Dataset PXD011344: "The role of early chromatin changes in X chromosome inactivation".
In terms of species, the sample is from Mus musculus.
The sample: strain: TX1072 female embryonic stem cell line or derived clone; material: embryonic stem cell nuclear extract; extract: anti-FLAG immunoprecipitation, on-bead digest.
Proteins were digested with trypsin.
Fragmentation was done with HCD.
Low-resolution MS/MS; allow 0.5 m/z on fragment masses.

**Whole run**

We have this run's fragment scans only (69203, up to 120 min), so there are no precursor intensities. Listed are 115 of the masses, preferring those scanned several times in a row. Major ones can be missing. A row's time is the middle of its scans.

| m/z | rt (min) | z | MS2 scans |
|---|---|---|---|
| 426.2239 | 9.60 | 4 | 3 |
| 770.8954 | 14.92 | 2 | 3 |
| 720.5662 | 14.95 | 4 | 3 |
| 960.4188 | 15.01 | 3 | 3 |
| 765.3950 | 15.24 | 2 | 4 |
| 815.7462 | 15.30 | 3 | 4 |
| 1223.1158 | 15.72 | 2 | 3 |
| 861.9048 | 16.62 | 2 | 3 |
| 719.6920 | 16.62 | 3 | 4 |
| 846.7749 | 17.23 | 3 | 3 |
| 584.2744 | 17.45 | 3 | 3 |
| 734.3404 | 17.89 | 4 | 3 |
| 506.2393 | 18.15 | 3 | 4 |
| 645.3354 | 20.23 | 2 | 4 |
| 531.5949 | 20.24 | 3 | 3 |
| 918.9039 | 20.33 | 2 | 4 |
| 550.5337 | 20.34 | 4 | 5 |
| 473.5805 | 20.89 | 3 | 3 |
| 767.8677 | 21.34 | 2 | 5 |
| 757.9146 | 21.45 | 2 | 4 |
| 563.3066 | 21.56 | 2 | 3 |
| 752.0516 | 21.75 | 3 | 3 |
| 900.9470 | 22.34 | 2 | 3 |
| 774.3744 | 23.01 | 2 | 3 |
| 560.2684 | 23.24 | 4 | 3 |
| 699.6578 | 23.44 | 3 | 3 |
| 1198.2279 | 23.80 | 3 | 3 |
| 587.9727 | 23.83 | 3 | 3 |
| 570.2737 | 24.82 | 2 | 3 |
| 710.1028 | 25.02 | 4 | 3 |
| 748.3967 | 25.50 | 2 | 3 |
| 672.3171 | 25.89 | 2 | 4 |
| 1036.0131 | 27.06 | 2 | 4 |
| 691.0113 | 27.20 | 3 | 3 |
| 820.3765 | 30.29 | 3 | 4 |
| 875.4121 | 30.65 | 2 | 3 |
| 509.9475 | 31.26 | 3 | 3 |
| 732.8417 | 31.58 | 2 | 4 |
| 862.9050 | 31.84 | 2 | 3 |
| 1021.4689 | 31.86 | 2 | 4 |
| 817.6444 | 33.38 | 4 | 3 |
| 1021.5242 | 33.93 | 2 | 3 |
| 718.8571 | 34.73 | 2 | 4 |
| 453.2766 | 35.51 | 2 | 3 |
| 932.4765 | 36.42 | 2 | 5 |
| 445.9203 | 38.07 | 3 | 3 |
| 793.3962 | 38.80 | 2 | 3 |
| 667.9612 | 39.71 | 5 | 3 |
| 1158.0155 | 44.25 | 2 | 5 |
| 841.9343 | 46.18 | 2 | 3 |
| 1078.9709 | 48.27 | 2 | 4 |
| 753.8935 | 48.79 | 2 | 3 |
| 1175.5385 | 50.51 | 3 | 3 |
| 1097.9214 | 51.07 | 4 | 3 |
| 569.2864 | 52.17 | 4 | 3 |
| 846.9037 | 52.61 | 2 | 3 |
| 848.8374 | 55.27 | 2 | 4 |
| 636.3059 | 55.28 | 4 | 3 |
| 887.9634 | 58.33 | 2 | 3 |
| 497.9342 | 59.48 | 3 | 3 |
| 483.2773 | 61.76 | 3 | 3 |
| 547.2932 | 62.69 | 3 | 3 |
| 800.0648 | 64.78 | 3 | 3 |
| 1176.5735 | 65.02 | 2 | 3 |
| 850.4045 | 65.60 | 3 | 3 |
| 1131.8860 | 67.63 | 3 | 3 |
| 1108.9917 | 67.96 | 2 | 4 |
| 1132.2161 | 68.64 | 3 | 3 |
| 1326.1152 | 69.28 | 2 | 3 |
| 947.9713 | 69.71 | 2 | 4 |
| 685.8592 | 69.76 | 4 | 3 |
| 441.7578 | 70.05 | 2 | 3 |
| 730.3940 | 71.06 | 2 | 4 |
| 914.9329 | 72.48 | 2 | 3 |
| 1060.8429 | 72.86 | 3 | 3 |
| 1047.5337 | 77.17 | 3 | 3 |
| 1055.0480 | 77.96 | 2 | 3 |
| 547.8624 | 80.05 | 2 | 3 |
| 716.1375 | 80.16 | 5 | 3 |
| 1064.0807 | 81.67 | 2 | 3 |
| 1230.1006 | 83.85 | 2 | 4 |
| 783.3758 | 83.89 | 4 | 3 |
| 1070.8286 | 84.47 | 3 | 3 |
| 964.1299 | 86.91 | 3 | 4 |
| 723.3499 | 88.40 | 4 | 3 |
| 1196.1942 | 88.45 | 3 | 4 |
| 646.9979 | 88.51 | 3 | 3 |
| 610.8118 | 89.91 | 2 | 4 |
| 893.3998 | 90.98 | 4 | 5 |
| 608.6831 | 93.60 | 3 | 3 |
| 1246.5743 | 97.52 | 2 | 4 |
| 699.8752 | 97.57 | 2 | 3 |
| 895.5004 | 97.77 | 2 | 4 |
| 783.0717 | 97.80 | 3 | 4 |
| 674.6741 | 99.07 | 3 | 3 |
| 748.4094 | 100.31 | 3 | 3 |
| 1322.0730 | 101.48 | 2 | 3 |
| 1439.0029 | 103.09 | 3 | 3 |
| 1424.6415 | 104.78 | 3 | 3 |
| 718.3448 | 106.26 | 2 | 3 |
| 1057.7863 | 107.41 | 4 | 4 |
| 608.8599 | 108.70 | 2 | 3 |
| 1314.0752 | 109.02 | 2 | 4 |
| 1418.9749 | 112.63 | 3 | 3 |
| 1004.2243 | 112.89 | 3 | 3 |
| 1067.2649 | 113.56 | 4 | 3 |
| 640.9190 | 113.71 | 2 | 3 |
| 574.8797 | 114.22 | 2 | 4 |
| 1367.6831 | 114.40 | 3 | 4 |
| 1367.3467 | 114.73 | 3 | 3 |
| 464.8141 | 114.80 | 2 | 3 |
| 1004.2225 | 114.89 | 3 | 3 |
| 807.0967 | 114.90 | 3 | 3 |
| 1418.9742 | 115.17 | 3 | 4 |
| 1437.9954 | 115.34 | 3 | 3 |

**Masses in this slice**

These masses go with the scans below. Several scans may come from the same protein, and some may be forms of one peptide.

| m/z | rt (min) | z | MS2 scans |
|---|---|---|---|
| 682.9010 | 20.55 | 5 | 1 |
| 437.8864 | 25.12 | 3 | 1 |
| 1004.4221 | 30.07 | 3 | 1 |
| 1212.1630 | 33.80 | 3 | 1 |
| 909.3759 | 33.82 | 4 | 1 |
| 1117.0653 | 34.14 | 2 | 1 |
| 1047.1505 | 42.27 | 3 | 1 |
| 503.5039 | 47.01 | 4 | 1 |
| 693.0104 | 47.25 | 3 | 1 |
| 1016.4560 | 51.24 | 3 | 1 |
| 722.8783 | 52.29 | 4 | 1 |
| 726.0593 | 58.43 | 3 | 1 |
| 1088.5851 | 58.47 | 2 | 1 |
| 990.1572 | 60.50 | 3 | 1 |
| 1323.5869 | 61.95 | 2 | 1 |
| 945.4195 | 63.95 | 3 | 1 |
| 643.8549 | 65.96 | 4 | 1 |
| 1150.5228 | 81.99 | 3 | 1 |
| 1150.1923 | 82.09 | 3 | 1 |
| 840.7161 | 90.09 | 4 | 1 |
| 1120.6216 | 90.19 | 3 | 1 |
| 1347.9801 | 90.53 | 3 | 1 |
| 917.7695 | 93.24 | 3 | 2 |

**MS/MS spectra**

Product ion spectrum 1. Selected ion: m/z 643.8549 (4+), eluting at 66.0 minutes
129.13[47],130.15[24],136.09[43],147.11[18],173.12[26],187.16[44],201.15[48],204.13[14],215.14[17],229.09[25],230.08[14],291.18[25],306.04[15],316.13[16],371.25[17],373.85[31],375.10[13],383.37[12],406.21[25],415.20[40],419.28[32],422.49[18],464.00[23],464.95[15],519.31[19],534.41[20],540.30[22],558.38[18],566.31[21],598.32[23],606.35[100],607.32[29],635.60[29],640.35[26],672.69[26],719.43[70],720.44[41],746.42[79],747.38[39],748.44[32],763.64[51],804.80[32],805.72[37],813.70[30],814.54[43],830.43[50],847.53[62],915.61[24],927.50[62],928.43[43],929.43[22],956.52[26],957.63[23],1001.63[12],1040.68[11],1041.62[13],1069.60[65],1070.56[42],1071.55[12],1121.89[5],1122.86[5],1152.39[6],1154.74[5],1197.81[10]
Identified fragments: 147.11 = y1 | 204.13 = y2 | 291.18 = y3 | 406.21 = y4 | 519.31 = y5 | 606.35 = y6 | 719.43 = y7 | 847.53 = y8 | 215.14 = b2 | 371.25 = b3 | 534.41 = b4 | 316.13 = b5 2+ | 746.42 = b6 | 373.85 = b6 2+ | 422.49 = b7 2+ | 956.52 = b8 | 1069.60 = b9 | 1197.81 = b10 | 763.64 = b13 2+ | 927.50 = b16 2+ | 129.13 = y1-H2O | 187.16 = a2 | 1041.62 = a9 | 136.09 = immonium Y | 607.32 = y6 iso1 | 720.44 = y7 iso1 | 747.38 = b6 iso1 | 1070.56 = b9 iso1
Rank 1: TIRYPDPLIKVNDTVQISLDSGK
Match probability: 0.99
Source protein: a variant or close relative of Small ribosomal subunit protein eS4 (Rps4x, P62702)

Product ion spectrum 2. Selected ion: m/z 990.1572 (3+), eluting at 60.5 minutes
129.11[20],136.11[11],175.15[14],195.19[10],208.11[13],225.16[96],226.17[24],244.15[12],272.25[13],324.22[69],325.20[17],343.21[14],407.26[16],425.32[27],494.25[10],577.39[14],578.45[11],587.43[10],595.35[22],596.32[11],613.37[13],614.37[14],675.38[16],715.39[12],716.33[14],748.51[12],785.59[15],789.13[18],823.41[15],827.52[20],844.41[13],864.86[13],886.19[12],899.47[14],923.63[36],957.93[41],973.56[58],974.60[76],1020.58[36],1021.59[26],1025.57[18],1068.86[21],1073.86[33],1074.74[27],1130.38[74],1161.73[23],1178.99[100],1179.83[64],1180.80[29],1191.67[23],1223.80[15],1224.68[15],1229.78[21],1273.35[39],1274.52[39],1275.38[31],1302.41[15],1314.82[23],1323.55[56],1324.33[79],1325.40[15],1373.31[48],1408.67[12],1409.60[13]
Identified fragments: 175.15 = y1 | 675.38 = y6 | 923.63 = y8 | 1020.58 = y9 | 1073.86 = y19 2+ | 1130.38 = y20 2+ | 1178.99 = y21 2+ | 1323.55 = y24 2+ | 225.16 = b2 | 324.22 = b3 | 425.32 = b4 | 613.37 = b6 | 823.41 = b8 | 272.25 = y2-NH3 | 1274.52 = y24-H3PO4 2+ | 407.26 = b4-H2O | 494.25 = b5-H2O | 595.35 = b6-H2O | 974.60 = b19-H3PO4 2+ | 587.43 = b11 2+ or y5-NH3 | 716.33 = y19 3+ or b20 3+ | 1223.80 = y23-H3PO4 2+ or b23-H2O 2+ | 957.93 = parent-H3PO4 3+ | 596.32 = b6-H2O iso1 | 1021.59 = y9 iso1
Rank 1: SHVTSTPIPRPPAPLETS(ph)PTFAVSENR
Match probability: 0.90
Other contenders: SHVTSTPIPRPPAPLET(ph)SPTFAVSENR - 0.05
Source protein: KN motif and ankyrin repeat domains 1 (Kank1, E9Q238)

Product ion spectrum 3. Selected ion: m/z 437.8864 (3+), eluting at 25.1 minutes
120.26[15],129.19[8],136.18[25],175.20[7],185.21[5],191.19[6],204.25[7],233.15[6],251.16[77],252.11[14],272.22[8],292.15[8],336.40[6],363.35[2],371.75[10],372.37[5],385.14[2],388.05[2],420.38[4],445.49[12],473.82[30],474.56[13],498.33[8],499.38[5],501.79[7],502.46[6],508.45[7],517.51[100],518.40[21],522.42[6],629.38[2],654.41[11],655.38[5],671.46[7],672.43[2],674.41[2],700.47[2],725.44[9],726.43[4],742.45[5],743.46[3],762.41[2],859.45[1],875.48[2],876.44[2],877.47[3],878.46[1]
Identified fragments: 175.20 = y1 | 272.22 = y2 | 671.46 = y6 | 336.40 = y6 2+ | 742.45 = y7 | 371.75 = y7 2+ | 445.49 = y8 2+ | 473.82 = y9 2+ | 517.51 = y10 2+ | 498.33 = y4-NH3 | 654.41 = y6-NH3 | 725.44 = y7-NH3 | 251.16 = a2 | 120.26 = immonium F | 136.18 = immonium Y | 655.38 = y6-NH3 iso1 | 672.43 = y6 iso1 | 726.43 = y7-NH3 iso1 | 743.46 = y7 iso1
Rank 1: DYSGFAGVSRPR
Match probability: 0.99
Source protein: Bcl-2-associated transcription factor 1 (Bclaf1, Q8K019)

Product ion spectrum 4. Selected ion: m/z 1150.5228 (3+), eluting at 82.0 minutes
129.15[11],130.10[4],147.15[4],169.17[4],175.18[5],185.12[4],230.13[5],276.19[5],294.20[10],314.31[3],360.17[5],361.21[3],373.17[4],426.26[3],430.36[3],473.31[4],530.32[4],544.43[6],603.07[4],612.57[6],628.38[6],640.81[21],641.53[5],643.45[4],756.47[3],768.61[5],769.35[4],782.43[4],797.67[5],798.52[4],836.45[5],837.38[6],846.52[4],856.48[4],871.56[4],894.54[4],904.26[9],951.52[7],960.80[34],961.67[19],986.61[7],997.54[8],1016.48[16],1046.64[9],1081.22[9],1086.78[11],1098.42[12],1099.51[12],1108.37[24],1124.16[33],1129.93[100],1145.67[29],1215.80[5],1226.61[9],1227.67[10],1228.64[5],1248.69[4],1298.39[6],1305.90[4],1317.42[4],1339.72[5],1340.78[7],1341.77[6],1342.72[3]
Identified fragments: 175.18 = y1 | 360.17 = y3 | 473.31 = y4 | 544.43 = y5 | 951.52 = y8 | 1098.42 = y9 | 1226.61 = y10 | 1339.72 = y11 | 768.61 = y13 2+ | 129.15 = b2 | 426.26 = b5 | 997.54 = b10 | 640.81 = b12-H2O 2+ | 1046.64 = b20-H2O 2+
Rank 1: AGPEADKEQAWDDEENAGPVLQFDYEALANR selected as M+1
Match probability: 0.80
Source protein: Ribosomal RNA processing protein 1 homolog A (Rrp1, P56183), if the peptide is right

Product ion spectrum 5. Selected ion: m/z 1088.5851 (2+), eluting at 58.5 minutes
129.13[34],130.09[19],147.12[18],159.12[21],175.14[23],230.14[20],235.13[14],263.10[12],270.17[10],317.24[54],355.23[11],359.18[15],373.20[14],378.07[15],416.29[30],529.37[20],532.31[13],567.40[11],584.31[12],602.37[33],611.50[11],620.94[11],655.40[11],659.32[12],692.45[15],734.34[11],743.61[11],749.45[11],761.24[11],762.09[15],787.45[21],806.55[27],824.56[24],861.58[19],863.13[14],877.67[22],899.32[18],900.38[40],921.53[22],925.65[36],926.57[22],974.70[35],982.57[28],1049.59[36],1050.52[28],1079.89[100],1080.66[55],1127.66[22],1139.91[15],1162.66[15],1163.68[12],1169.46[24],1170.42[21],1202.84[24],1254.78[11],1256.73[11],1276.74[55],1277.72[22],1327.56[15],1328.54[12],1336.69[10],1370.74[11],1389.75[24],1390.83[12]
Identified fragments: 147.12 = y1 | 317.24 = y3 | 416.29 = y4 | 529.37 = y5 | 692.45 = y6 | 806.55 = y7 | 921.53 = y8 | 1049.59 = y9 | 1162.66 = y10 | 1276.74 = y11 | 1389.75 = y12 | 230.14 = b2 | 359.18 = b3 | 602.37 = b6 | 659.32 = b7 | 787.45 = b8 | 900.38 = b9 | 1127.66 = b11 | 1370.74 = b13 | 824.56 = b15 2+ | 129.13 = y1-H2O | 584.31 = b6-H2O | 1079.89 = parent-H2O 2+ | 1050.52 = y9 iso1 | 1163.68 = y10 iso1 | 1277.72 = y11 iso1 | 1390.83 = y12 iso1
Rank 1: TKESGVGQINIQDNYLVGLK
Match probability: 0.99
Source protein: KN motif and ankyrin repeat domains 1 (Kank1, E9Q238)

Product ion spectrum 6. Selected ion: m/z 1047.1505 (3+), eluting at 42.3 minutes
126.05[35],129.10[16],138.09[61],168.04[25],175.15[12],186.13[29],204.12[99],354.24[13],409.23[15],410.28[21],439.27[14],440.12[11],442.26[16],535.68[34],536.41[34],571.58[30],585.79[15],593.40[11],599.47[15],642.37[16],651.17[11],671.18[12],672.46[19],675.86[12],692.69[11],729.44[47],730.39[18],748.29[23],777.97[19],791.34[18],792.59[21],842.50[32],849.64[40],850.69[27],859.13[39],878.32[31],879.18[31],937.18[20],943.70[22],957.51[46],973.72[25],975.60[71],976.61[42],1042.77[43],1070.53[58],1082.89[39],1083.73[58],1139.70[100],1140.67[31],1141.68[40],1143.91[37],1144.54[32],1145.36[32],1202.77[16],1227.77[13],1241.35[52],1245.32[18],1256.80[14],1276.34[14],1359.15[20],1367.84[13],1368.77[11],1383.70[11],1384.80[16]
Identified fragments: 442.26 = y4 | 642.37 = y6 | 729.44 = y7 | 842.50 = y8 | 1070.53 = y10 | 1141.68 = y11 | 571.58 = y11 2+ | 791.34 = y15 2+ | 878.32 = y17 2+ | 1082.89 = y21 2+ | 409.23 = b4 | 593.40 = b6 | 975.60 = b10 | 1384.80 = b14 | 129.10 = y1-H2O | 957.51 = b10-H2O | 672.46 = y13 2+ or b7-H2O | 1256.80 = y12 or b13 | 730.39 = y7 iso1 | 976.61 = b10 iso1
Rank 1: SPHSPSPIATPPSQSSSC(triox)SDAPMLSTVHSAK
Match probability: 0.85
Source protein: Bcl-2-associated transcription factor 1 (Bclaf1, Q8K019)

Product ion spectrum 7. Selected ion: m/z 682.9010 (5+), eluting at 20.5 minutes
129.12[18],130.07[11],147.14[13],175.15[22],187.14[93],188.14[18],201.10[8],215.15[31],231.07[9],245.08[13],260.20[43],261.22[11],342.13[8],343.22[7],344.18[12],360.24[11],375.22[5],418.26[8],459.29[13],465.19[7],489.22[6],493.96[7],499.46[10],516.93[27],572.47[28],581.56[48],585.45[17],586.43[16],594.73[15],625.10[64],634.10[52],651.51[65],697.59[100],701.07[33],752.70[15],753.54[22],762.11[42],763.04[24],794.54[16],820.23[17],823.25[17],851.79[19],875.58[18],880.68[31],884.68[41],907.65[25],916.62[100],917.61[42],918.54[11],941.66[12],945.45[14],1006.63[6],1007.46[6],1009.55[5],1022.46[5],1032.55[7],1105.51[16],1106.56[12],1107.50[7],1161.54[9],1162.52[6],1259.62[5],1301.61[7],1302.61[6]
Identified fragments: 175.15 = y1 | 418.26 = y3 | 1032.55 = y8 | 516.93 = y8 2+ | 1161.54 = y9 | 697.59 = y11 2+ | 762.11 = y12 2+ | 941.66 = y15 2+ | 594.73 = b10 2+ | 1301.61 = b11 | 651.51 = b11 2+ | 701.07 = b12 2+ | 823.25 = b14 2+ | 880.68 = b15 2+ | 1009.55 = b17 2+ | 260.20 = a2 | 1162.52 = y9 iso1 | 1302.61 = b11 iso1
Rank 1: WTHDKYQGDGIVEDDEETMENNEEKKDR
Match probability: 0.90
Source protein: Bcl-2-associated transcription factor 1 (Bclaf1, Q8K019)

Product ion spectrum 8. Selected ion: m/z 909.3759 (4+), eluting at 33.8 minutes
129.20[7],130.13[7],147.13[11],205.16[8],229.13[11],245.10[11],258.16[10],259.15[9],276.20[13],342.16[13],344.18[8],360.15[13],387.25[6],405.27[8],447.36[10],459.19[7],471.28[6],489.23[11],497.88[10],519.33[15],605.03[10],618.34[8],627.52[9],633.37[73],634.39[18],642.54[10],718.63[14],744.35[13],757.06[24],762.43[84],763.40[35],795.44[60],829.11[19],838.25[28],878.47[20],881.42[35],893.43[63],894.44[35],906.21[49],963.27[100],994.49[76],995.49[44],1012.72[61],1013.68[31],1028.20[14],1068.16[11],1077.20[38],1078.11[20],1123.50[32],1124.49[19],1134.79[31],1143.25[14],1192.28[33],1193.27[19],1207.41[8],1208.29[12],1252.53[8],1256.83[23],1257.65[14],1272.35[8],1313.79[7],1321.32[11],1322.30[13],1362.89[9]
Identified fragments: 147.13 = y1 | 276.20 = y2 | 405.27 = y3 | 519.33 = y4 | 633.37 = y5 | 762.43 = y6 | 893.43 = y7 | 994.49 = y8 | 497.88 = y8 2+ | 1123.50 = y9 | 1252.53 = y10 | 906.21 = b16 2+ | 605.03 = b16 3+ | 963.27 = b17 2+ | 642.54 = b17 3+ | 1012.72 = b18 2+ | 1077.20 = b19 2+ | 718.63 = b19 3+ | 1134.79 = b20 2+ | 757.06 = b20 3+ | 1192.28 = b21 2+ | 795.44 = b21 3+ | 1256.83 = b22 2+ | 838.25 = b22 3+ | 1321.32 = b23 2+ | 881.42 = b23 3+ | 129.20 = y1-H2O | 258.16 = y2-H2O | 387.25 = y3-H2O | 744.35 = y6-H2O | 829.11 = b15-H3PO4 2+ | 1028.20 = b19-H3PO4 2+ | 1068.16 = b19-H2O 2+ | 1143.25 = b21-H3PO4 2+ | 1272.35 = b23-H3PO4 2+ | 447.36 = y7 2+ or b8-H2O 2+ | 1362.89 = y23 2+ or b24-H2O 2+ | 634.39 = y5 iso1 | 763.40 = y6 iso1 | 894.44 = y7 iso1 | 995.49 = y8 iso1 | 1124.49 = y9 iso1
Rank 1: SGSS(ph)PKWTHDKYQGDGIVEDDEETMENNEEK
Match probability: 0.65
Other contenders: S(ph)GSSPKWTHDKYQGDGIVEDDEETMENNEEK - 0.10; SGS(ph)SPKWTHDKYQGDGIVEDDEETMENNEEK - 0.10
Source protein: Bcl-2-associated transcription factor 1 (Bclaf1, Q8K019)

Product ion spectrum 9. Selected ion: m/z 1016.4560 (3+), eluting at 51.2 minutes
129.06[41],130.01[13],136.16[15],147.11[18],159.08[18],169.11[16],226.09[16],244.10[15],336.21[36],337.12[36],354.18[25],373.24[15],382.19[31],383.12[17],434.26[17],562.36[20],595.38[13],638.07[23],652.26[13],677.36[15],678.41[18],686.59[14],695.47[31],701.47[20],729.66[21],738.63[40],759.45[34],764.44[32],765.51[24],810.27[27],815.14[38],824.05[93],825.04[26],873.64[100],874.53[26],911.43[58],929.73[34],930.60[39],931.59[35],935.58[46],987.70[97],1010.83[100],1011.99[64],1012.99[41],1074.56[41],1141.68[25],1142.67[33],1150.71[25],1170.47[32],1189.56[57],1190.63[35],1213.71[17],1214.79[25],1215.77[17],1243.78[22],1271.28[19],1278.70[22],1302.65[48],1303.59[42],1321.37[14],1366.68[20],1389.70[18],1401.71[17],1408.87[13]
Identified fragments: 147.11 = y1 | 434.26 = y4 | 562.36 = y5 | 677.36 = y6 | 764.44 = y7 | 911.43 = y8 | 1074.56 = y9 | 1189.56 = y10 | 595.38 = y10 2+ | 1302.65 = y11 | 1401.71 = y12 | 701.47 = y12 2+ | 638.07 = b12 2+ | 1389.70 = b13 | 695.47 = b13 2+ | 759.45 = b14 2+ | 824.05 = b15 2+ | 873.64 = b16 2+ | 929.73 = b17 2+ | 987.70 = b18 2+ | 1142.67 = b20 2+ | 1243.78 = b22 2+ | 129.06 = y1-H2O | 1010.83 = parent-H2O 3+ | 136.16 = immonium Y | 159.08 = immonium W | 1190.63 = y10 iso1 | 1303.59 = y11 iso1
Rank 1: GSEKGRADGDWDDQEVLDYFSDKESAK
Match probability: 0.99
Source protein: Bcl-2-associated transcription factor 1 (Bclaf1, Q8K019)

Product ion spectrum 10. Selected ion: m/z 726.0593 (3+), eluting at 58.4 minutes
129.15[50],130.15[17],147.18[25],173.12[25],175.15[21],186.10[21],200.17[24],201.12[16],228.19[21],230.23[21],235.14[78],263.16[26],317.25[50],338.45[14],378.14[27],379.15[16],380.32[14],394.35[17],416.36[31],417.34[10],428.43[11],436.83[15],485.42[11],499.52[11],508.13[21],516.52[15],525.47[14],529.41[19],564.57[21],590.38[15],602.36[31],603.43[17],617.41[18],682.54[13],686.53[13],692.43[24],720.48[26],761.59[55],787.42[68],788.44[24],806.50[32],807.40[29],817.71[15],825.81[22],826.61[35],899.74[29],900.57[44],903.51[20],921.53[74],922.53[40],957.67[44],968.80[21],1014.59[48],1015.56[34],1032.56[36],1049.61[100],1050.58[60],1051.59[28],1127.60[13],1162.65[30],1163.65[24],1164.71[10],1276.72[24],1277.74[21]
Same neutral mass as scan 5, in a different charge state and at about the same time. The peaks in common include scan 5's y4, y5, y6, y7, y8, y9, y10 and y11.
Identified fragments: 147.18 = y1 | 317.25 = y3 | 416.36 = y4 | 529.41 = y5 | 692.43 = y6 | 806.50 = y7 | 921.53 = y8 | 1049.61 = y9 | 525.47 = y9 2+ | 1162.65 = y10 | 1276.72 = y11 | 230.23 = b2 | 602.36 = b6 | 787.42 = b8 | 394.35 = b8 2+ | 900.57 = b9 | 1014.59 = b10 | 508.13 = b10 2+ | 1127.60 = b11 | 564.57 = b11 2+ | 129.15 = y1-H2O | 903.51 = y8-H2O | 1032.56 = y9-NH3 | 720.48 = parent-H2O 3+ | 417.34 = y4 iso1 | 788.44 = b8 iso1 | 922.53 = y8 iso1 | 1050.58 = y9 iso1 | 1163.65 = y10 iso1 | 1277.74 = y11 iso1
Rank 1: TKESGVGQINIQDNYLVGLK
Match probability: 0.99
Source protein: KN motif and ankyrin repeat domains 1 (Kank1, E9Q238)

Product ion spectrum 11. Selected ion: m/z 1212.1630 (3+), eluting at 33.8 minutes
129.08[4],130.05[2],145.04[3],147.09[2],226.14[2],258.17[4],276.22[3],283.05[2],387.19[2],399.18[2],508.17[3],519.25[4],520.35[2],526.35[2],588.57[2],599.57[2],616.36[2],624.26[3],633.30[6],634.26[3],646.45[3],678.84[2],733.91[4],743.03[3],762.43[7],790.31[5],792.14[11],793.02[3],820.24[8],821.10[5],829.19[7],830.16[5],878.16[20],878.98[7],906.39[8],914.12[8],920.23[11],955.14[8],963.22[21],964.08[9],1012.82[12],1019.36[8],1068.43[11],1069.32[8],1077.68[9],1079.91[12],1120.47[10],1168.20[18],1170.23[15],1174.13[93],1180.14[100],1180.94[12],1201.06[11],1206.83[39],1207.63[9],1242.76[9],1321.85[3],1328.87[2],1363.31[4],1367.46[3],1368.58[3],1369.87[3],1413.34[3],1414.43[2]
Identified fragments: 147.09 = y1 | 276.22 = y2 | 519.25 = y4 | 633.30 = y5 | 1367.46 = y11 | 1413.34 = y24 2+ | 1079.91 = y27 3+ | 145.04 = b2 | 399.18 = b4 | 624.26 = b6 | 646.45 = b11 2+ | 820.24 = b14 2+ | 878.16 = b15 2+ | 906.39 = b16 2+ | 963.22 = b17 2+ | 1012.82 = b18 2+ | 1120.47 = b29 3+ | 129.08 = y1-H2O | 258.17 = y2-H2O | 387.19 = y3-H2O | 526.35 = b6-H3PO4 | 678.84 = b12-H3PO4 2+ | 743.03 = b13-H3PO4 2+ | 829.19 = b15-H3PO4 2+ | 914.12 = b17-H3PO4 2+ | 792.14 = b13 2+ or b7-H2O | 1068.43 = b19-NH3 2+ or b19-H2O 2+ | 520.35 = y4 iso1 | 634.26 = y5 iso1 | 1368.58 = y11 iso1
Rank 1: SGSS(ph)PKWTHDKYQGDGIVEDDEETMENNEEK
Match probability: 0.75
Other contenders: SGS(ph)SPKWTHDKYQGDGIVEDDEETMENNEEK - 0.20
Source protein: Bcl-2-associated transcription factor 1 (Bclaf1, Q8K019)

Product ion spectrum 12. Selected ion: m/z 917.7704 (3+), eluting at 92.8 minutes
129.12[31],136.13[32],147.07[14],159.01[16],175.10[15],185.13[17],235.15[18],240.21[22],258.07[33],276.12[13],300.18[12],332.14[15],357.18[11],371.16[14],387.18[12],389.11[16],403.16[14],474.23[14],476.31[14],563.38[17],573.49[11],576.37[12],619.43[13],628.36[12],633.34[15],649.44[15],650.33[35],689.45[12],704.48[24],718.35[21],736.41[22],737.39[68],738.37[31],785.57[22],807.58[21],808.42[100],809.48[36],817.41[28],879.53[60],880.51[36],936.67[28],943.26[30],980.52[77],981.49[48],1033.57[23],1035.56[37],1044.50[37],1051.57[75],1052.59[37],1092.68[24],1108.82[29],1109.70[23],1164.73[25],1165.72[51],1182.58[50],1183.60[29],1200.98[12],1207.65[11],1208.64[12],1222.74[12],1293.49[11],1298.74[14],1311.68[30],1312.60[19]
Identified fragments: 175.10 = y1 | 258.07 = y4 2+ | 1033.57 = y10 | 1182.58 = y20 2+ | 1311.68 = y12 or y22 2+ | 136.13 = immonium Y
Rank 1: EEEFK(me)THHEMKDYSGFAGVSRPR
Match probability: 0.60
Other contenders: EEEFKTHHEMK(me)DYSGFAGVSRPR - 0.10
Source protein: Bcl-2-associated transcription factor 1 (Bclaf1, Q8K019), if the peptide is right

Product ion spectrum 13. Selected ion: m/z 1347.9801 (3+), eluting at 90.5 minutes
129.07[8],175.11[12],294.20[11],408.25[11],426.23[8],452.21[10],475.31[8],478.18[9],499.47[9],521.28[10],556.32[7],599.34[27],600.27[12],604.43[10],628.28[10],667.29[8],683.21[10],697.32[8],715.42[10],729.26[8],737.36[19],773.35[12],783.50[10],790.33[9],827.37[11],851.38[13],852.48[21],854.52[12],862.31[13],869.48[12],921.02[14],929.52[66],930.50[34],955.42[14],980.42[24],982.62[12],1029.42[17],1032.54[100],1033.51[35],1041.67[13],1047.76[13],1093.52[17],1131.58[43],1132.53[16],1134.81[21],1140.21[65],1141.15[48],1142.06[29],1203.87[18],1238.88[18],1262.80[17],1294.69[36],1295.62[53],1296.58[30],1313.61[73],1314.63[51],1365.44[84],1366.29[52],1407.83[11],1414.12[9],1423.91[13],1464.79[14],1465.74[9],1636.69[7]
Identified fragments: 475.31 = y4 | 604.43 = y5 | 929.52 = y8 | 1032.54 = y9 | 1131.58 = y10 | 1294.69 = y11 | 1407.83 = y12 | 1464.79 = y13 | 783.50 = y14 2+ | 1636.69 = y15 | 1365.44 = y25 2+ | 452.21 = b4 | 599.34 = b5 | 827.37 = b7 | 955.42 = b8 | 478.18 = b8 2+ | 1313.61 = b12 | 1203.87 = b22 2+ | 129.07 = y1-H2O | 1295.62 = b12-H2O | 600.27 = b5 iso1 | 930.50 = y8 iso1 | 1033.51 = y9 iso1 | 1132.53 = y10 iso1 | 1296.58 = b12-H2O iso1 | 1314.63 = b12 iso1 | 1465.74 = y13 iso1
Rank 1: GHEQFPMQGSTLPPVNLTDDQIATGLYVCPNNENTLK
Match probability: 0.90
Source protein: KN motif and ankyrin repeat domains 1 (Kank1, E9Q238)

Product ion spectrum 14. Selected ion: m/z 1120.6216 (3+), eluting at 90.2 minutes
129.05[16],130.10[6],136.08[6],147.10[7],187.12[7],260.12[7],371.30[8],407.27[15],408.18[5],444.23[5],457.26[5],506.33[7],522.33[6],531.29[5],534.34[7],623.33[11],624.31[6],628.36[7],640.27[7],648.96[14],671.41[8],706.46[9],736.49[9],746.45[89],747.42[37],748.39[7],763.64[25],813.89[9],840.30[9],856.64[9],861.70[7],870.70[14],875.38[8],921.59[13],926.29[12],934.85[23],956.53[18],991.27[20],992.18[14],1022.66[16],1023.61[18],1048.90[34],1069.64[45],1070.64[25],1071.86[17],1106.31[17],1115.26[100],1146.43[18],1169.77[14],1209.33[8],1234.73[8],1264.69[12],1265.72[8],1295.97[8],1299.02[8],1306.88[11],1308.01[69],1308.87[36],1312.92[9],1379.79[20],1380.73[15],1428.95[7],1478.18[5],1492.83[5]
Identified fragments: 147.10 = y1 | 260.12 = y2 | 407.27 = y3 | 522.33 = y4 | 623.33 = y5 | 736.49 = y6 | 921.59 = y8 | 1022.66 = y9 | 1264.69 = y11 | 1379.79 = y12 | 1492.83 = y13 | 1146.43 = y20 2+ | 1308.01 = y23 2+ | 371.30 = b3 | 534.34 = b4 | 746.45 = b6 | 956.53 = b8 | 1069.64 = b9 | 648.96 = b11 2+ | 763.64 = b13 2+ | 870.70 = b15 2+ | 934.85 = b16 2+ | 991.27 = b17 2+ | 1048.90 = b18 2+ | 1312.92 = b23 2+ | 129.05 = y1-H2O | 1023.61 = y18-H2O 2+ | 1299.02 = y23-H2O 2+ | 861.70 = b15-H2O 2+ | 187.12 = a2 | 506.33 = a4 | 813.89 = b14 2+ or b21 3+ | 1169.77 = b20 2+ or a10 | 136.08 = immonium Y | 408.18 = y3 iso1 | 747.42 = b6 iso1 | 1070.64 = b9 iso1 | 1265.72 = y11 iso1 | 1380.73 = y12 iso1
Rank 1: TIRYPDPLIKVNDTIQIDLETGKITDFIK
Match probability: 0.99
Source protein: Small ribosomal subunit protein eS4 (Rps4x, P62702)

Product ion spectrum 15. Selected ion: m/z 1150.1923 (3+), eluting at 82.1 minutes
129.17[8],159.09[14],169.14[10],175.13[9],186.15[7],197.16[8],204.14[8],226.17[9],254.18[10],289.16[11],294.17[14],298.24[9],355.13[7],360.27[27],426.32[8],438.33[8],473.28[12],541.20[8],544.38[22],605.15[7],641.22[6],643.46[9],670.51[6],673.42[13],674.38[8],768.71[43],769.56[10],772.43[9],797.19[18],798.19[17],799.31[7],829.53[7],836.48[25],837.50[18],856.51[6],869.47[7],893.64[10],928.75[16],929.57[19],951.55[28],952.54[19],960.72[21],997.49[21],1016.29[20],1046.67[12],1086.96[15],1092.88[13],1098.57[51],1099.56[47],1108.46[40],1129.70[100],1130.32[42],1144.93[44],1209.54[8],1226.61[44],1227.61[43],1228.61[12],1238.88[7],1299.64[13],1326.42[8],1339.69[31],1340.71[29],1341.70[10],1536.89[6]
Identified fragments: 175.13 = y1 | 289.16 = y2 | 360.27 = y3 | 473.28 = y4 | 544.38 = y5 | 673.42 = y6 | 836.48 = y7 | 951.55 = y8 | 1098.57 = y9 | 1226.61 = y10 | 1339.69 = y11 | 670.51 = y11 2+ | 768.71 = y13 2+ | 797.19 = y14 2+ | 1326.42 = y23 2+ | 129.17 = b2 | 226.17 = b3 | 355.13 = b4 | 426.32 = b5 | 541.20 = b6 | 997.49 = b10 | 893.64 = b16 2+ | 928.75 = b17 2+ | 1209.54 = y10-NH3 | 1046.67 = b20-H2O 2+ | 159.09 = immonium W | 952.54 = y8 iso1 | 1227.61 = y10 iso1 | 1340.71 = y11 iso1
Rank 1: AGPEADKEQAWDDEENAGPVLQFDYEALANR
Match probability: 0.99
Source protein: Ribosomal RNA processing protein 1 homolog A (Rrp1, P56183)

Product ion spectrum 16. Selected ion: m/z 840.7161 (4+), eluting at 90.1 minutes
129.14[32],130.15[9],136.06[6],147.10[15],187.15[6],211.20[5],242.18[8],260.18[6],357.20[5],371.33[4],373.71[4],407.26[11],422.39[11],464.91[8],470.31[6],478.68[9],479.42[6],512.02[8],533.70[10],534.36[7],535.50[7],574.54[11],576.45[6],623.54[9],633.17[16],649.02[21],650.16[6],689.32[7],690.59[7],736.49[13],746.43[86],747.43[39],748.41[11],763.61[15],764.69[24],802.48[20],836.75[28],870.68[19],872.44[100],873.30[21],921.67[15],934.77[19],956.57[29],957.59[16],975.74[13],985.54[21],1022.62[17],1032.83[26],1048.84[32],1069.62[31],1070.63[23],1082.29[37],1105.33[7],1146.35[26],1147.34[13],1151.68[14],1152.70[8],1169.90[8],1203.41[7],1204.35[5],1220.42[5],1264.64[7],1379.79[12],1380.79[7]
Same neutral mass as scan 14, in a different charge state and at about the same time. Shared peaks include that scan's y2, y3, y6, y8, y9, y11, y12 and y20 2+.
Identified fragments: 147.10 = y1 | 260.18 = y2 | 407.26 = y3 | 736.49 = y6 | 921.67 = y8 | 1022.62 = y9 | 512.02 = y9 2+ | 1151.68 = y10 | 576.45 = y10 2+ | 1264.64 = y11 | 633.17 = y11 2+ | 1379.79 = y12 | 690.59 = y12 2+ | 975.74 = y17 2+ | 1032.83 = y18 2+ | 1082.29 = y19 2+ | 1146.35 = y20 2+ | 764.69 = y20 3+ | 872.44 = y23 3+ | 371.33 = b3 | 534.36 = b4 | 746.43 = b6 | 373.71 = b6 2+ | 422.39 = b7 2+ | 956.57 = b8 | 478.68 = b8 2+ | 1069.62 = b9 | 649.02 = b11 2+ | 763.61 = b13 2+ | 870.68 = b15 2+ | 934.77 = b16 2+ | 1048.84 = b18 2+ | 1105.33 = b19 2+ | 1169.90 = b20 2+ | 1220.42 = b21 2+ | 985.54 = b26 3+ | 129.14 = y1-H2O | 242.18 = y2-H2O | 187.15 = a2 | 623.54 = b16 3+ or y5 | 136.06 = immonium Y | 747.43 = b6 iso1 | 957.59 = b8 iso1 | 1070.63 = b9 iso1 | 1152.70 = y10 iso1 | 1380.79 = y12 iso1
Rank 1: TIRYPDPLIKVNDTIQIDLETGKITDFIK
Match probability: 0.99
Source protein: Small ribosomal subunit protein eS4 (Rps4x, P62702)

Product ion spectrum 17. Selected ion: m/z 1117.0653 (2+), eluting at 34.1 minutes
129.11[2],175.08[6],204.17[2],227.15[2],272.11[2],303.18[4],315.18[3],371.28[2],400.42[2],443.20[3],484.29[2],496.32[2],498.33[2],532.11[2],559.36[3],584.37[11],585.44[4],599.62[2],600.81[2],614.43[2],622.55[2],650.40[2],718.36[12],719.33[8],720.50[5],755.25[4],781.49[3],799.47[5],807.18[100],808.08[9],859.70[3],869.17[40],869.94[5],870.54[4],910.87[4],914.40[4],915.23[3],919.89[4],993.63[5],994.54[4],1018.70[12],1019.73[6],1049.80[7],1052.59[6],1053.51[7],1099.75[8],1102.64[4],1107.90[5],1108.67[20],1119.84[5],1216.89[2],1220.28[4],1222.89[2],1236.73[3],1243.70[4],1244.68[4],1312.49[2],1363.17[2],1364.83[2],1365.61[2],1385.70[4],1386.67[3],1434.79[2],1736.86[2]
Identified fragments: 175.08 = y1 | 584.37 = y5 | 1434.79 = y13 | 718.36 = y13 2+ | 799.47 = b8 | 1736.86 = b17 | 869.17 = b17 2+ | 227.15 = b2-NH3 | 781.49 = b8-H2O | 129.11 = a1 | 315.18 = a3 | 585.44 = y5 iso1
Rank 1: RSVGVGNEPVGELPEESPQPR
Match probability: 0.90
Source protein: KN motif and ankyrin repeat domains 1 (Kank1, E9Q238)

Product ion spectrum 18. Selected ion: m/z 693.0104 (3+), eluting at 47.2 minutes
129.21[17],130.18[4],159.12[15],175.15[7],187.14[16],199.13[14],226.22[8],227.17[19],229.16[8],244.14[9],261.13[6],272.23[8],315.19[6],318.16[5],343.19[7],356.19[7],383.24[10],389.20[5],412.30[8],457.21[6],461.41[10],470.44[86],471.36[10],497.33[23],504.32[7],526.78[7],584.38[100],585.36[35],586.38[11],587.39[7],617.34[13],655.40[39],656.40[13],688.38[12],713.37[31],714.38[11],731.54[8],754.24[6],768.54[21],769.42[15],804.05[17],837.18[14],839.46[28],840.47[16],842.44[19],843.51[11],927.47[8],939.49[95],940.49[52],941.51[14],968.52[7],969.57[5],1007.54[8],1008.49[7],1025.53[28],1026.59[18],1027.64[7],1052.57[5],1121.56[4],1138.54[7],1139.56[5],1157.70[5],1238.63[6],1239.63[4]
Identified fragments: 175.15 = y1 | 272.23 = y2 | 497.33 = y4 | 584.38 = y5 | 713.37 = y6 | 842.44 = y7 | 939.49 = y8 | 470.44 = y8 2+ | 1052.57 = y9 | 526.78 = y9 2+ | 1238.63 = y11 | 187.14 = b2 | 244.14 = b3 | 343.19 = b4 | 1025.53 = b11 | 1138.54 = b12 | 226.22 = b3-H2O | 227.17 = b3-NH3 | 1007.54 = b11-H2O | 504.32 = b11-H2O 2+ | 1121.56 = b12-NH3 | 159.12 = a2 | 315.19 = a4 | 383.24 = y3-NH3 or b5-NH3 | 585.36 = y5 iso1 | 714.38 = y6 iso1 | 843.51 = y7 iso1 | 940.49 = y8 iso1 | 1026.59 = b11 iso1 | 1139.56 = b12 iso1 | 1239.63 = y11 iso1
Rank 1: SVGVGNEPVGELPEESPQPR
Match probability: 0.99
Source protein: KN motif and ankyrin repeat domains 1 (Kank1, E9Q238)

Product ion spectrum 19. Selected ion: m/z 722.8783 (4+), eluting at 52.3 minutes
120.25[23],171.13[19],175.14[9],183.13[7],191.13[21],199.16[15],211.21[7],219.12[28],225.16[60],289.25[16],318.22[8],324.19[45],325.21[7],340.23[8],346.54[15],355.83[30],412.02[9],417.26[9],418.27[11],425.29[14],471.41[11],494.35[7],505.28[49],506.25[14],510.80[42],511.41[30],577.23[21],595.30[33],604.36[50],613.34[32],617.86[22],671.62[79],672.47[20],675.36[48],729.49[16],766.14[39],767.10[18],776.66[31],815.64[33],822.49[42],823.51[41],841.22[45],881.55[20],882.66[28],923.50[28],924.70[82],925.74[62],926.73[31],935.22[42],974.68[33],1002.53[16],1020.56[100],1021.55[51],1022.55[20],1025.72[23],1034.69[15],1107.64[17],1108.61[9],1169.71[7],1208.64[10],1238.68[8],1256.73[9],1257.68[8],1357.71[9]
Relative to scan 2, the neutral mass is about 79.97 Da lighter. Shared peaks include that scan's b2, b3, b4, b6, y1, y6, y8 and y9.
Identified fragments: 175.14 = y1 | 289.25 = y2 | 418.27 = y3 | 505.28 = y4 | 604.36 = y5 | 675.36 = y6 | 822.49 = y7 | 923.50 = y8 | 1020.56 = y9 | 510.80 = y9 2+ | 1208.64 = y11 | 225.16 = b2 | 324.19 = b3 | 425.29 = b4 | 613.34 = b6 | 355.83 = b7 2+ | 671.62 = b13 2+ | 776.66 = b15 2+ | 841.22 = b16 2+ | 935.22 = b18 2+ | 1357.71 = b26 2+ | 1002.53 = y9-H2O | 494.35 = b5-H2O | 882.66 = b17-H2O 2+ | 974.68 = b19-H2O 2+ | 412.02 = y7 2+ or b8 2+ | 1107.64 = y10 or b21 2+ | 120.25 = immonium F | 506.25 = y4 iso1 | 1021.55 = y9 iso1
Rank 1: SHVTSTPIPRPPAPLETSPTFAVSENR
Match probability: 0.99
Source protein: KN motif and ankyrin repeat domains 1 (Kank1, E9Q238)

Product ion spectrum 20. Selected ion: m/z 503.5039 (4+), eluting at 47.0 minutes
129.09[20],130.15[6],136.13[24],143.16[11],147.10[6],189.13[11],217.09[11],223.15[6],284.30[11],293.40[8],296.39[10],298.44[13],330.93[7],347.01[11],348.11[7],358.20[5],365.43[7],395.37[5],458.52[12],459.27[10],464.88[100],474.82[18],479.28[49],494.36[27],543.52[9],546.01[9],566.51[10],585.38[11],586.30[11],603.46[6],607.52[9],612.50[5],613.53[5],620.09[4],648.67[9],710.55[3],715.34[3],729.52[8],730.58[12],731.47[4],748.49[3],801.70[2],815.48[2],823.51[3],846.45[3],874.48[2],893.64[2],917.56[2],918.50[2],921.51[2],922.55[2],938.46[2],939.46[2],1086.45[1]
Identified fragments: 147.10 = y1 | 284.30 = y2 | 494.36 = y4 | 296.39 = y5 2+ | 921.51 = y7 | 395.37 = y9 3+ | 648.67 = y10 2+ | 217.09 = b2 | 458.52 = b4 | 715.34 = b6 | 546.01 = b9 2+ | 129.09 = y1-H2O | 330.93 = y6-H3PO4 2+ | 823.51 = y7-H3PO4 | 938.46 = y8-H3PO4 | 543.52 = y9-H3PO4 2+ | 710.55 = b12-H3PO4 2+ | 815.48 = b14-H3PO4 2+ | 189.13 = a2 | 479.28 = parent-H3PO4 4+ | 136.13 = immonium Y
Rank 1: SEKLKELFDYS(ph)PPLHK
Match probability: 0.98
Source protein: Bcl-2-associated transcription factor 1 (Bclaf1, Q8K019)

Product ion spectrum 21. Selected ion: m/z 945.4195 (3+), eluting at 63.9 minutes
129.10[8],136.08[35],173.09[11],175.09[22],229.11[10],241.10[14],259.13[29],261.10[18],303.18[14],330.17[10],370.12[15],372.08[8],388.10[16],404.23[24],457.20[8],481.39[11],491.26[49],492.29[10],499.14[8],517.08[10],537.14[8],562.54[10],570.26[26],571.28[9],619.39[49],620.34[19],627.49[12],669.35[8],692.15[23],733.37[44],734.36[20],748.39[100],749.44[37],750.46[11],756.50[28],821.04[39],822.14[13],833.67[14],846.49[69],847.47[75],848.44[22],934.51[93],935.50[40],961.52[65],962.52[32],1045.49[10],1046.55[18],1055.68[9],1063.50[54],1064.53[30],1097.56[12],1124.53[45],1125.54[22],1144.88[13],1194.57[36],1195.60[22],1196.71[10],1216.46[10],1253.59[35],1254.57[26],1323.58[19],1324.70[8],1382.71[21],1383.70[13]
Identified fragments: 175.09 = y1 | 303.18 = y2 | 404.23 = y3 | 491.26 = y4 | 619.39 = y5 | 748.39 = y6 | 847.47 = y7 | 934.51 = y8 | 1063.50 = y9 | 1194.57 = y10 | 1323.58 = y11 | 457.20 = b5 | 229.11 = b5 2+ | 570.26 = b6 | 733.37 = b7 | 846.49 = b8 | 961.52 = b9 | 481.39 = b9 2+ | 1124.53 = b10 | 1253.59 = b11 | 627.49 = b11 2+ | 1382.71 = b12 | 692.15 = b12 2+ | 756.50 = b13 2+ | 821.04 = b14 2+ | 1216.46 = b21 2+ | 1045.49 = y9-H2O | 1046.55 = y9-NH3 | 129.10 = a1 | 136.08 = immonium Y | 492.29 = y4 iso1 | 571.28 = b6 iso1 | 620.34 = y5 iso1 | 734.36 = b7 iso1 | 749.44 = y6 iso1 | 848.44 = y7 iso1 | 935.50 = y8 iso1 | 962.52 = b9 iso1 | 1064.53 = y9 iso1 | 1125.54 = b10 iso1 | 1195.60 = y10 iso1 | 1254.57 = b11 iso1 | 1324.70 = y11 iso1 | 1383.70 = b12 iso1
Rank 1: RGGGELYIDYEEEEMESVEQSTQR
Match probability: 0.99
Source protein: KN motif and ankyrin repeat domains 1 (Kank1, E9Q238)

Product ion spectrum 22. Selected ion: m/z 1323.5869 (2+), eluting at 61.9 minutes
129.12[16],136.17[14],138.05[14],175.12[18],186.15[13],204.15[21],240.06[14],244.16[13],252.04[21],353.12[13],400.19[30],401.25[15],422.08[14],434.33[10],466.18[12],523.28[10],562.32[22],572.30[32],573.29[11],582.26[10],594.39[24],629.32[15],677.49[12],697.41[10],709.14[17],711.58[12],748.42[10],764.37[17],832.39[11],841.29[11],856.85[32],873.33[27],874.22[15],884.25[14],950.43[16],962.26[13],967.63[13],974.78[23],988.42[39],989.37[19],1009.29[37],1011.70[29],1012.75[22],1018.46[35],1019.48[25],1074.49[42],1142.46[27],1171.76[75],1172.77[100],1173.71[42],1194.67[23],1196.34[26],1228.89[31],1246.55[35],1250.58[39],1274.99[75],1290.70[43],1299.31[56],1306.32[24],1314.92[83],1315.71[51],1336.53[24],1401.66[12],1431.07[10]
Compared with scan 9, this peptide measures about 401.19 Da lighter. Recurring here: scan 9's y4, y5, y6, y7, y9 and y12. Moved by the same mass: that scan's b13 to 988.42 (b9 here).
Identified fragments: 434.33 = y4 | 562.32 = y5 | 677.49 = y6 | 764.37 = y7 | 1074.49 = y9 | 1401.66 = y12 | 400.19 = b4 | 572.30 = b6 | 873.33 = b8 | 988.42 = b9 | 1171.76 = b20 2+ | 1250.58 = b22 2+ | 129.12 = y1-H2O | 186.15 = a2 | 1314.92 = parent-H2O 2+ | 136.17 = immonium Y | 573.29 = b6 iso1 | 874.22 = b8 iso1 | 989.37 = b9 iso1
Rank 1: GRADGDWDDQEVLDYFSDKESAK
Match probability: 0.99
Source protein: Bcl-2-associated transcription factor 1 (Bclaf1, Q8K019)

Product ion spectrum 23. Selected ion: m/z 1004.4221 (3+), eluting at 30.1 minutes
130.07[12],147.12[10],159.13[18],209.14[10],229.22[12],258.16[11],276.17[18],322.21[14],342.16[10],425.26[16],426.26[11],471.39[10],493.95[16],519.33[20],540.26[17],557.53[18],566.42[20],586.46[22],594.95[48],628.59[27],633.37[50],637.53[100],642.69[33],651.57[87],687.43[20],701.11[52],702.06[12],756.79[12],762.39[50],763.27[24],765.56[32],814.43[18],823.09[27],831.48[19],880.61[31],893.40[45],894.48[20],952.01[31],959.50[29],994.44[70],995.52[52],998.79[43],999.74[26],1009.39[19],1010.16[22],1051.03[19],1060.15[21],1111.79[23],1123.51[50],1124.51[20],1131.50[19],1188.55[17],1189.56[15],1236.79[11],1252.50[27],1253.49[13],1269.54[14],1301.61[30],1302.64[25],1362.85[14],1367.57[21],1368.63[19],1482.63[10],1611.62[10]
Compared with scan 7, this peptide measures about 399.22 Da lighter. Shared peaks include scan 7's b10 2+, b11, b11 2+, b12 2+, b14 2+, b15 2+ and b17 2+. Shifted by that mass: that scan's y8 to 633.37 (y5 here), y9 to 762.39 (y6 here).
Identified fragments: 147.12 = y1 | 276.17 = y2 | 519.33 = y4 | 633.37 = y5 | 762.39 = y6 | 893.40 = y7 | 994.44 = y8 | 1123.51 = y9 | 1252.50 = y10 | 1367.57 = y11 | 1482.63 = y12 | 1611.62 = y13 | 1236.79 = y21 2+ | 1362.85 = y23 2+ | 425.26 = b3 | 540.26 = b4 | 831.48 = b6 | 959.50 = b7 | 1131.50 = b9 | 566.42 = b9 2+ | 1188.55 = b10 | 594.95 = b10 2+ | 1301.61 = b11 | 651.57 = b11 2+ | 701.11 = b12 2+ | 765.56 = b13 2+ | 823.09 = b14 2+ | 880.61 = b15 2+ | 1009.39 = b17 2+ | 1060.15 = b18 2+ | 258.16 = y2-H2O | 1051.03 = b18-H2O 2+ | 159.13 = immonium W | 763.27 = y6 iso1 | 894.48 = y7 iso1 | 995.52 = y8 iso1 | 1124.51 = y9 iso1 | 1189.56 = b10 iso1 | 1253.49 = y10 iso1 | 1302.64 = b11 iso1
Rank 1: WTHDKYQGDGIVEDDEETMENNEEK
Match probability: 0.99
Source protein: Bcl-2-associated transcription factor 1 (Bclaf1, Q8K019)

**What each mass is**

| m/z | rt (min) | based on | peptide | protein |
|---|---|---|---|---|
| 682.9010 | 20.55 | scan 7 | WTHDKYQGDGIVEDDEETMENNEEKKDR | Bclaf1 |
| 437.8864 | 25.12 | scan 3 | DYSGFAGVSRPR | Bclaf1 |
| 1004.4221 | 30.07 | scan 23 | WTHDKYQGDGIVEDDEETMENNEEK | Bclaf1 |
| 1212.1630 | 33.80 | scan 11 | SGSS(ph)PKWTHDKYQGDGIVEDDEETMENNEEK (site uncertain) | Bclaf1 |
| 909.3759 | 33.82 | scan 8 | SGSS(ph)PKWTHDKYQGDGIVEDDEETMENNEEK (site uncertain) | Bclaf1 |
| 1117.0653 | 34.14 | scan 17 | RSVGVGNEPVGELPEESPQPR | Kank1 |
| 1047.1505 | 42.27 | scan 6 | SPHSPSPIATPPSQSSSC(triox)SDAPMLSTVHSAK | Bclaf1 |
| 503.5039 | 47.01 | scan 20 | SEKLKELFDYS(ph)PPLHK | Bclaf1 |
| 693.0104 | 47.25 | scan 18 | SVGVGNEPVGELPEESPQPR | Kank1 |
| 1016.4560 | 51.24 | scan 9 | GSEKGRADGDWDDQEVLDYFSDKESAK | Bclaf1 |
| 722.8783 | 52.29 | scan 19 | SHVTSTPIPRPPAPLETSPTFAVSENR | Kank1 |
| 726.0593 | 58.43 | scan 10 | TKESGVGQINIQDNYLVGLK | Kank1 |
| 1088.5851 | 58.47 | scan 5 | TKESGVGQINIQDNYLVGLK | Kank1 |
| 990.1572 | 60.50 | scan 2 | SHVTSTPIPRPPAPLETS(ph)PTFAVSENR (site uncertain) | Kank1 |
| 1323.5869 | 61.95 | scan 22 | GRADGDWDDQEVLDYFSDKESAK | Bclaf1 |
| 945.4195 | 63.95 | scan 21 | RGGGELYIDYEEEEMESVEQSTQR | Kank1 |
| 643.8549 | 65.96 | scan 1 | TIRYPDPLIKVNDTVQISLDSGK | a variant or close relative of Rps4x |
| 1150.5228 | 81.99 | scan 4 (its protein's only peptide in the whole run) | AGPEADKEQAWDDEENAGPVLQFDYEALANR selected as M+1 (uncertain) | Rrp1, if the peptide is right (rests on one peptide) |
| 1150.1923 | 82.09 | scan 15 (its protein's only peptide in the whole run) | AGPEADKEQAWDDEENAGPVLQFDYEALANR | Rrp1 (rests on one peptide) |
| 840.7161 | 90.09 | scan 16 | TIRYPDPLIKVNDTIQIDLETGKITDFIK | Rps4x |
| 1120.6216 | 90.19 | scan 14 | TIRYPDPLIKVNDTIQIDLETGKITDFIK | Rps4x |
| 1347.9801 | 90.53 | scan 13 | GHEQFPMQGSTLPPVNLTDDQIATGLYVCPNNENTLK | Kank1 |
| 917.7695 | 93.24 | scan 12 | EEEFK(me)THHEMKDYSGFAGVSRPR (uncertain) | Bclaf1, if the peptide is right |

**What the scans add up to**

- Scans 1, 14 and 16: 2 peptides of Small ribosomal subunit protein eS4 (Rps4x, P62702) or of its close relatives.
- Scans 2, 5, 10, 13, 17, 18, 19 and 21: 6 peptides of KN motif and ankyrin repeat domains 1 (Kank1, E9Q238). These scans cover residues 111-137, 340-363, 761-780, 800-820 and 945-981 of its 1360 residues.
- Scans 3, 6, 7, 8, 9, 11, 20, 22 and 23: 8 peptides of Bcl-2-associated transcription factor 1 (Bclaf1, Q8K019). These scans cover residues 224-254, 363-389, 500-515, 784-795 and 880-913 of its 919 residues. Scan 12 may belong here too.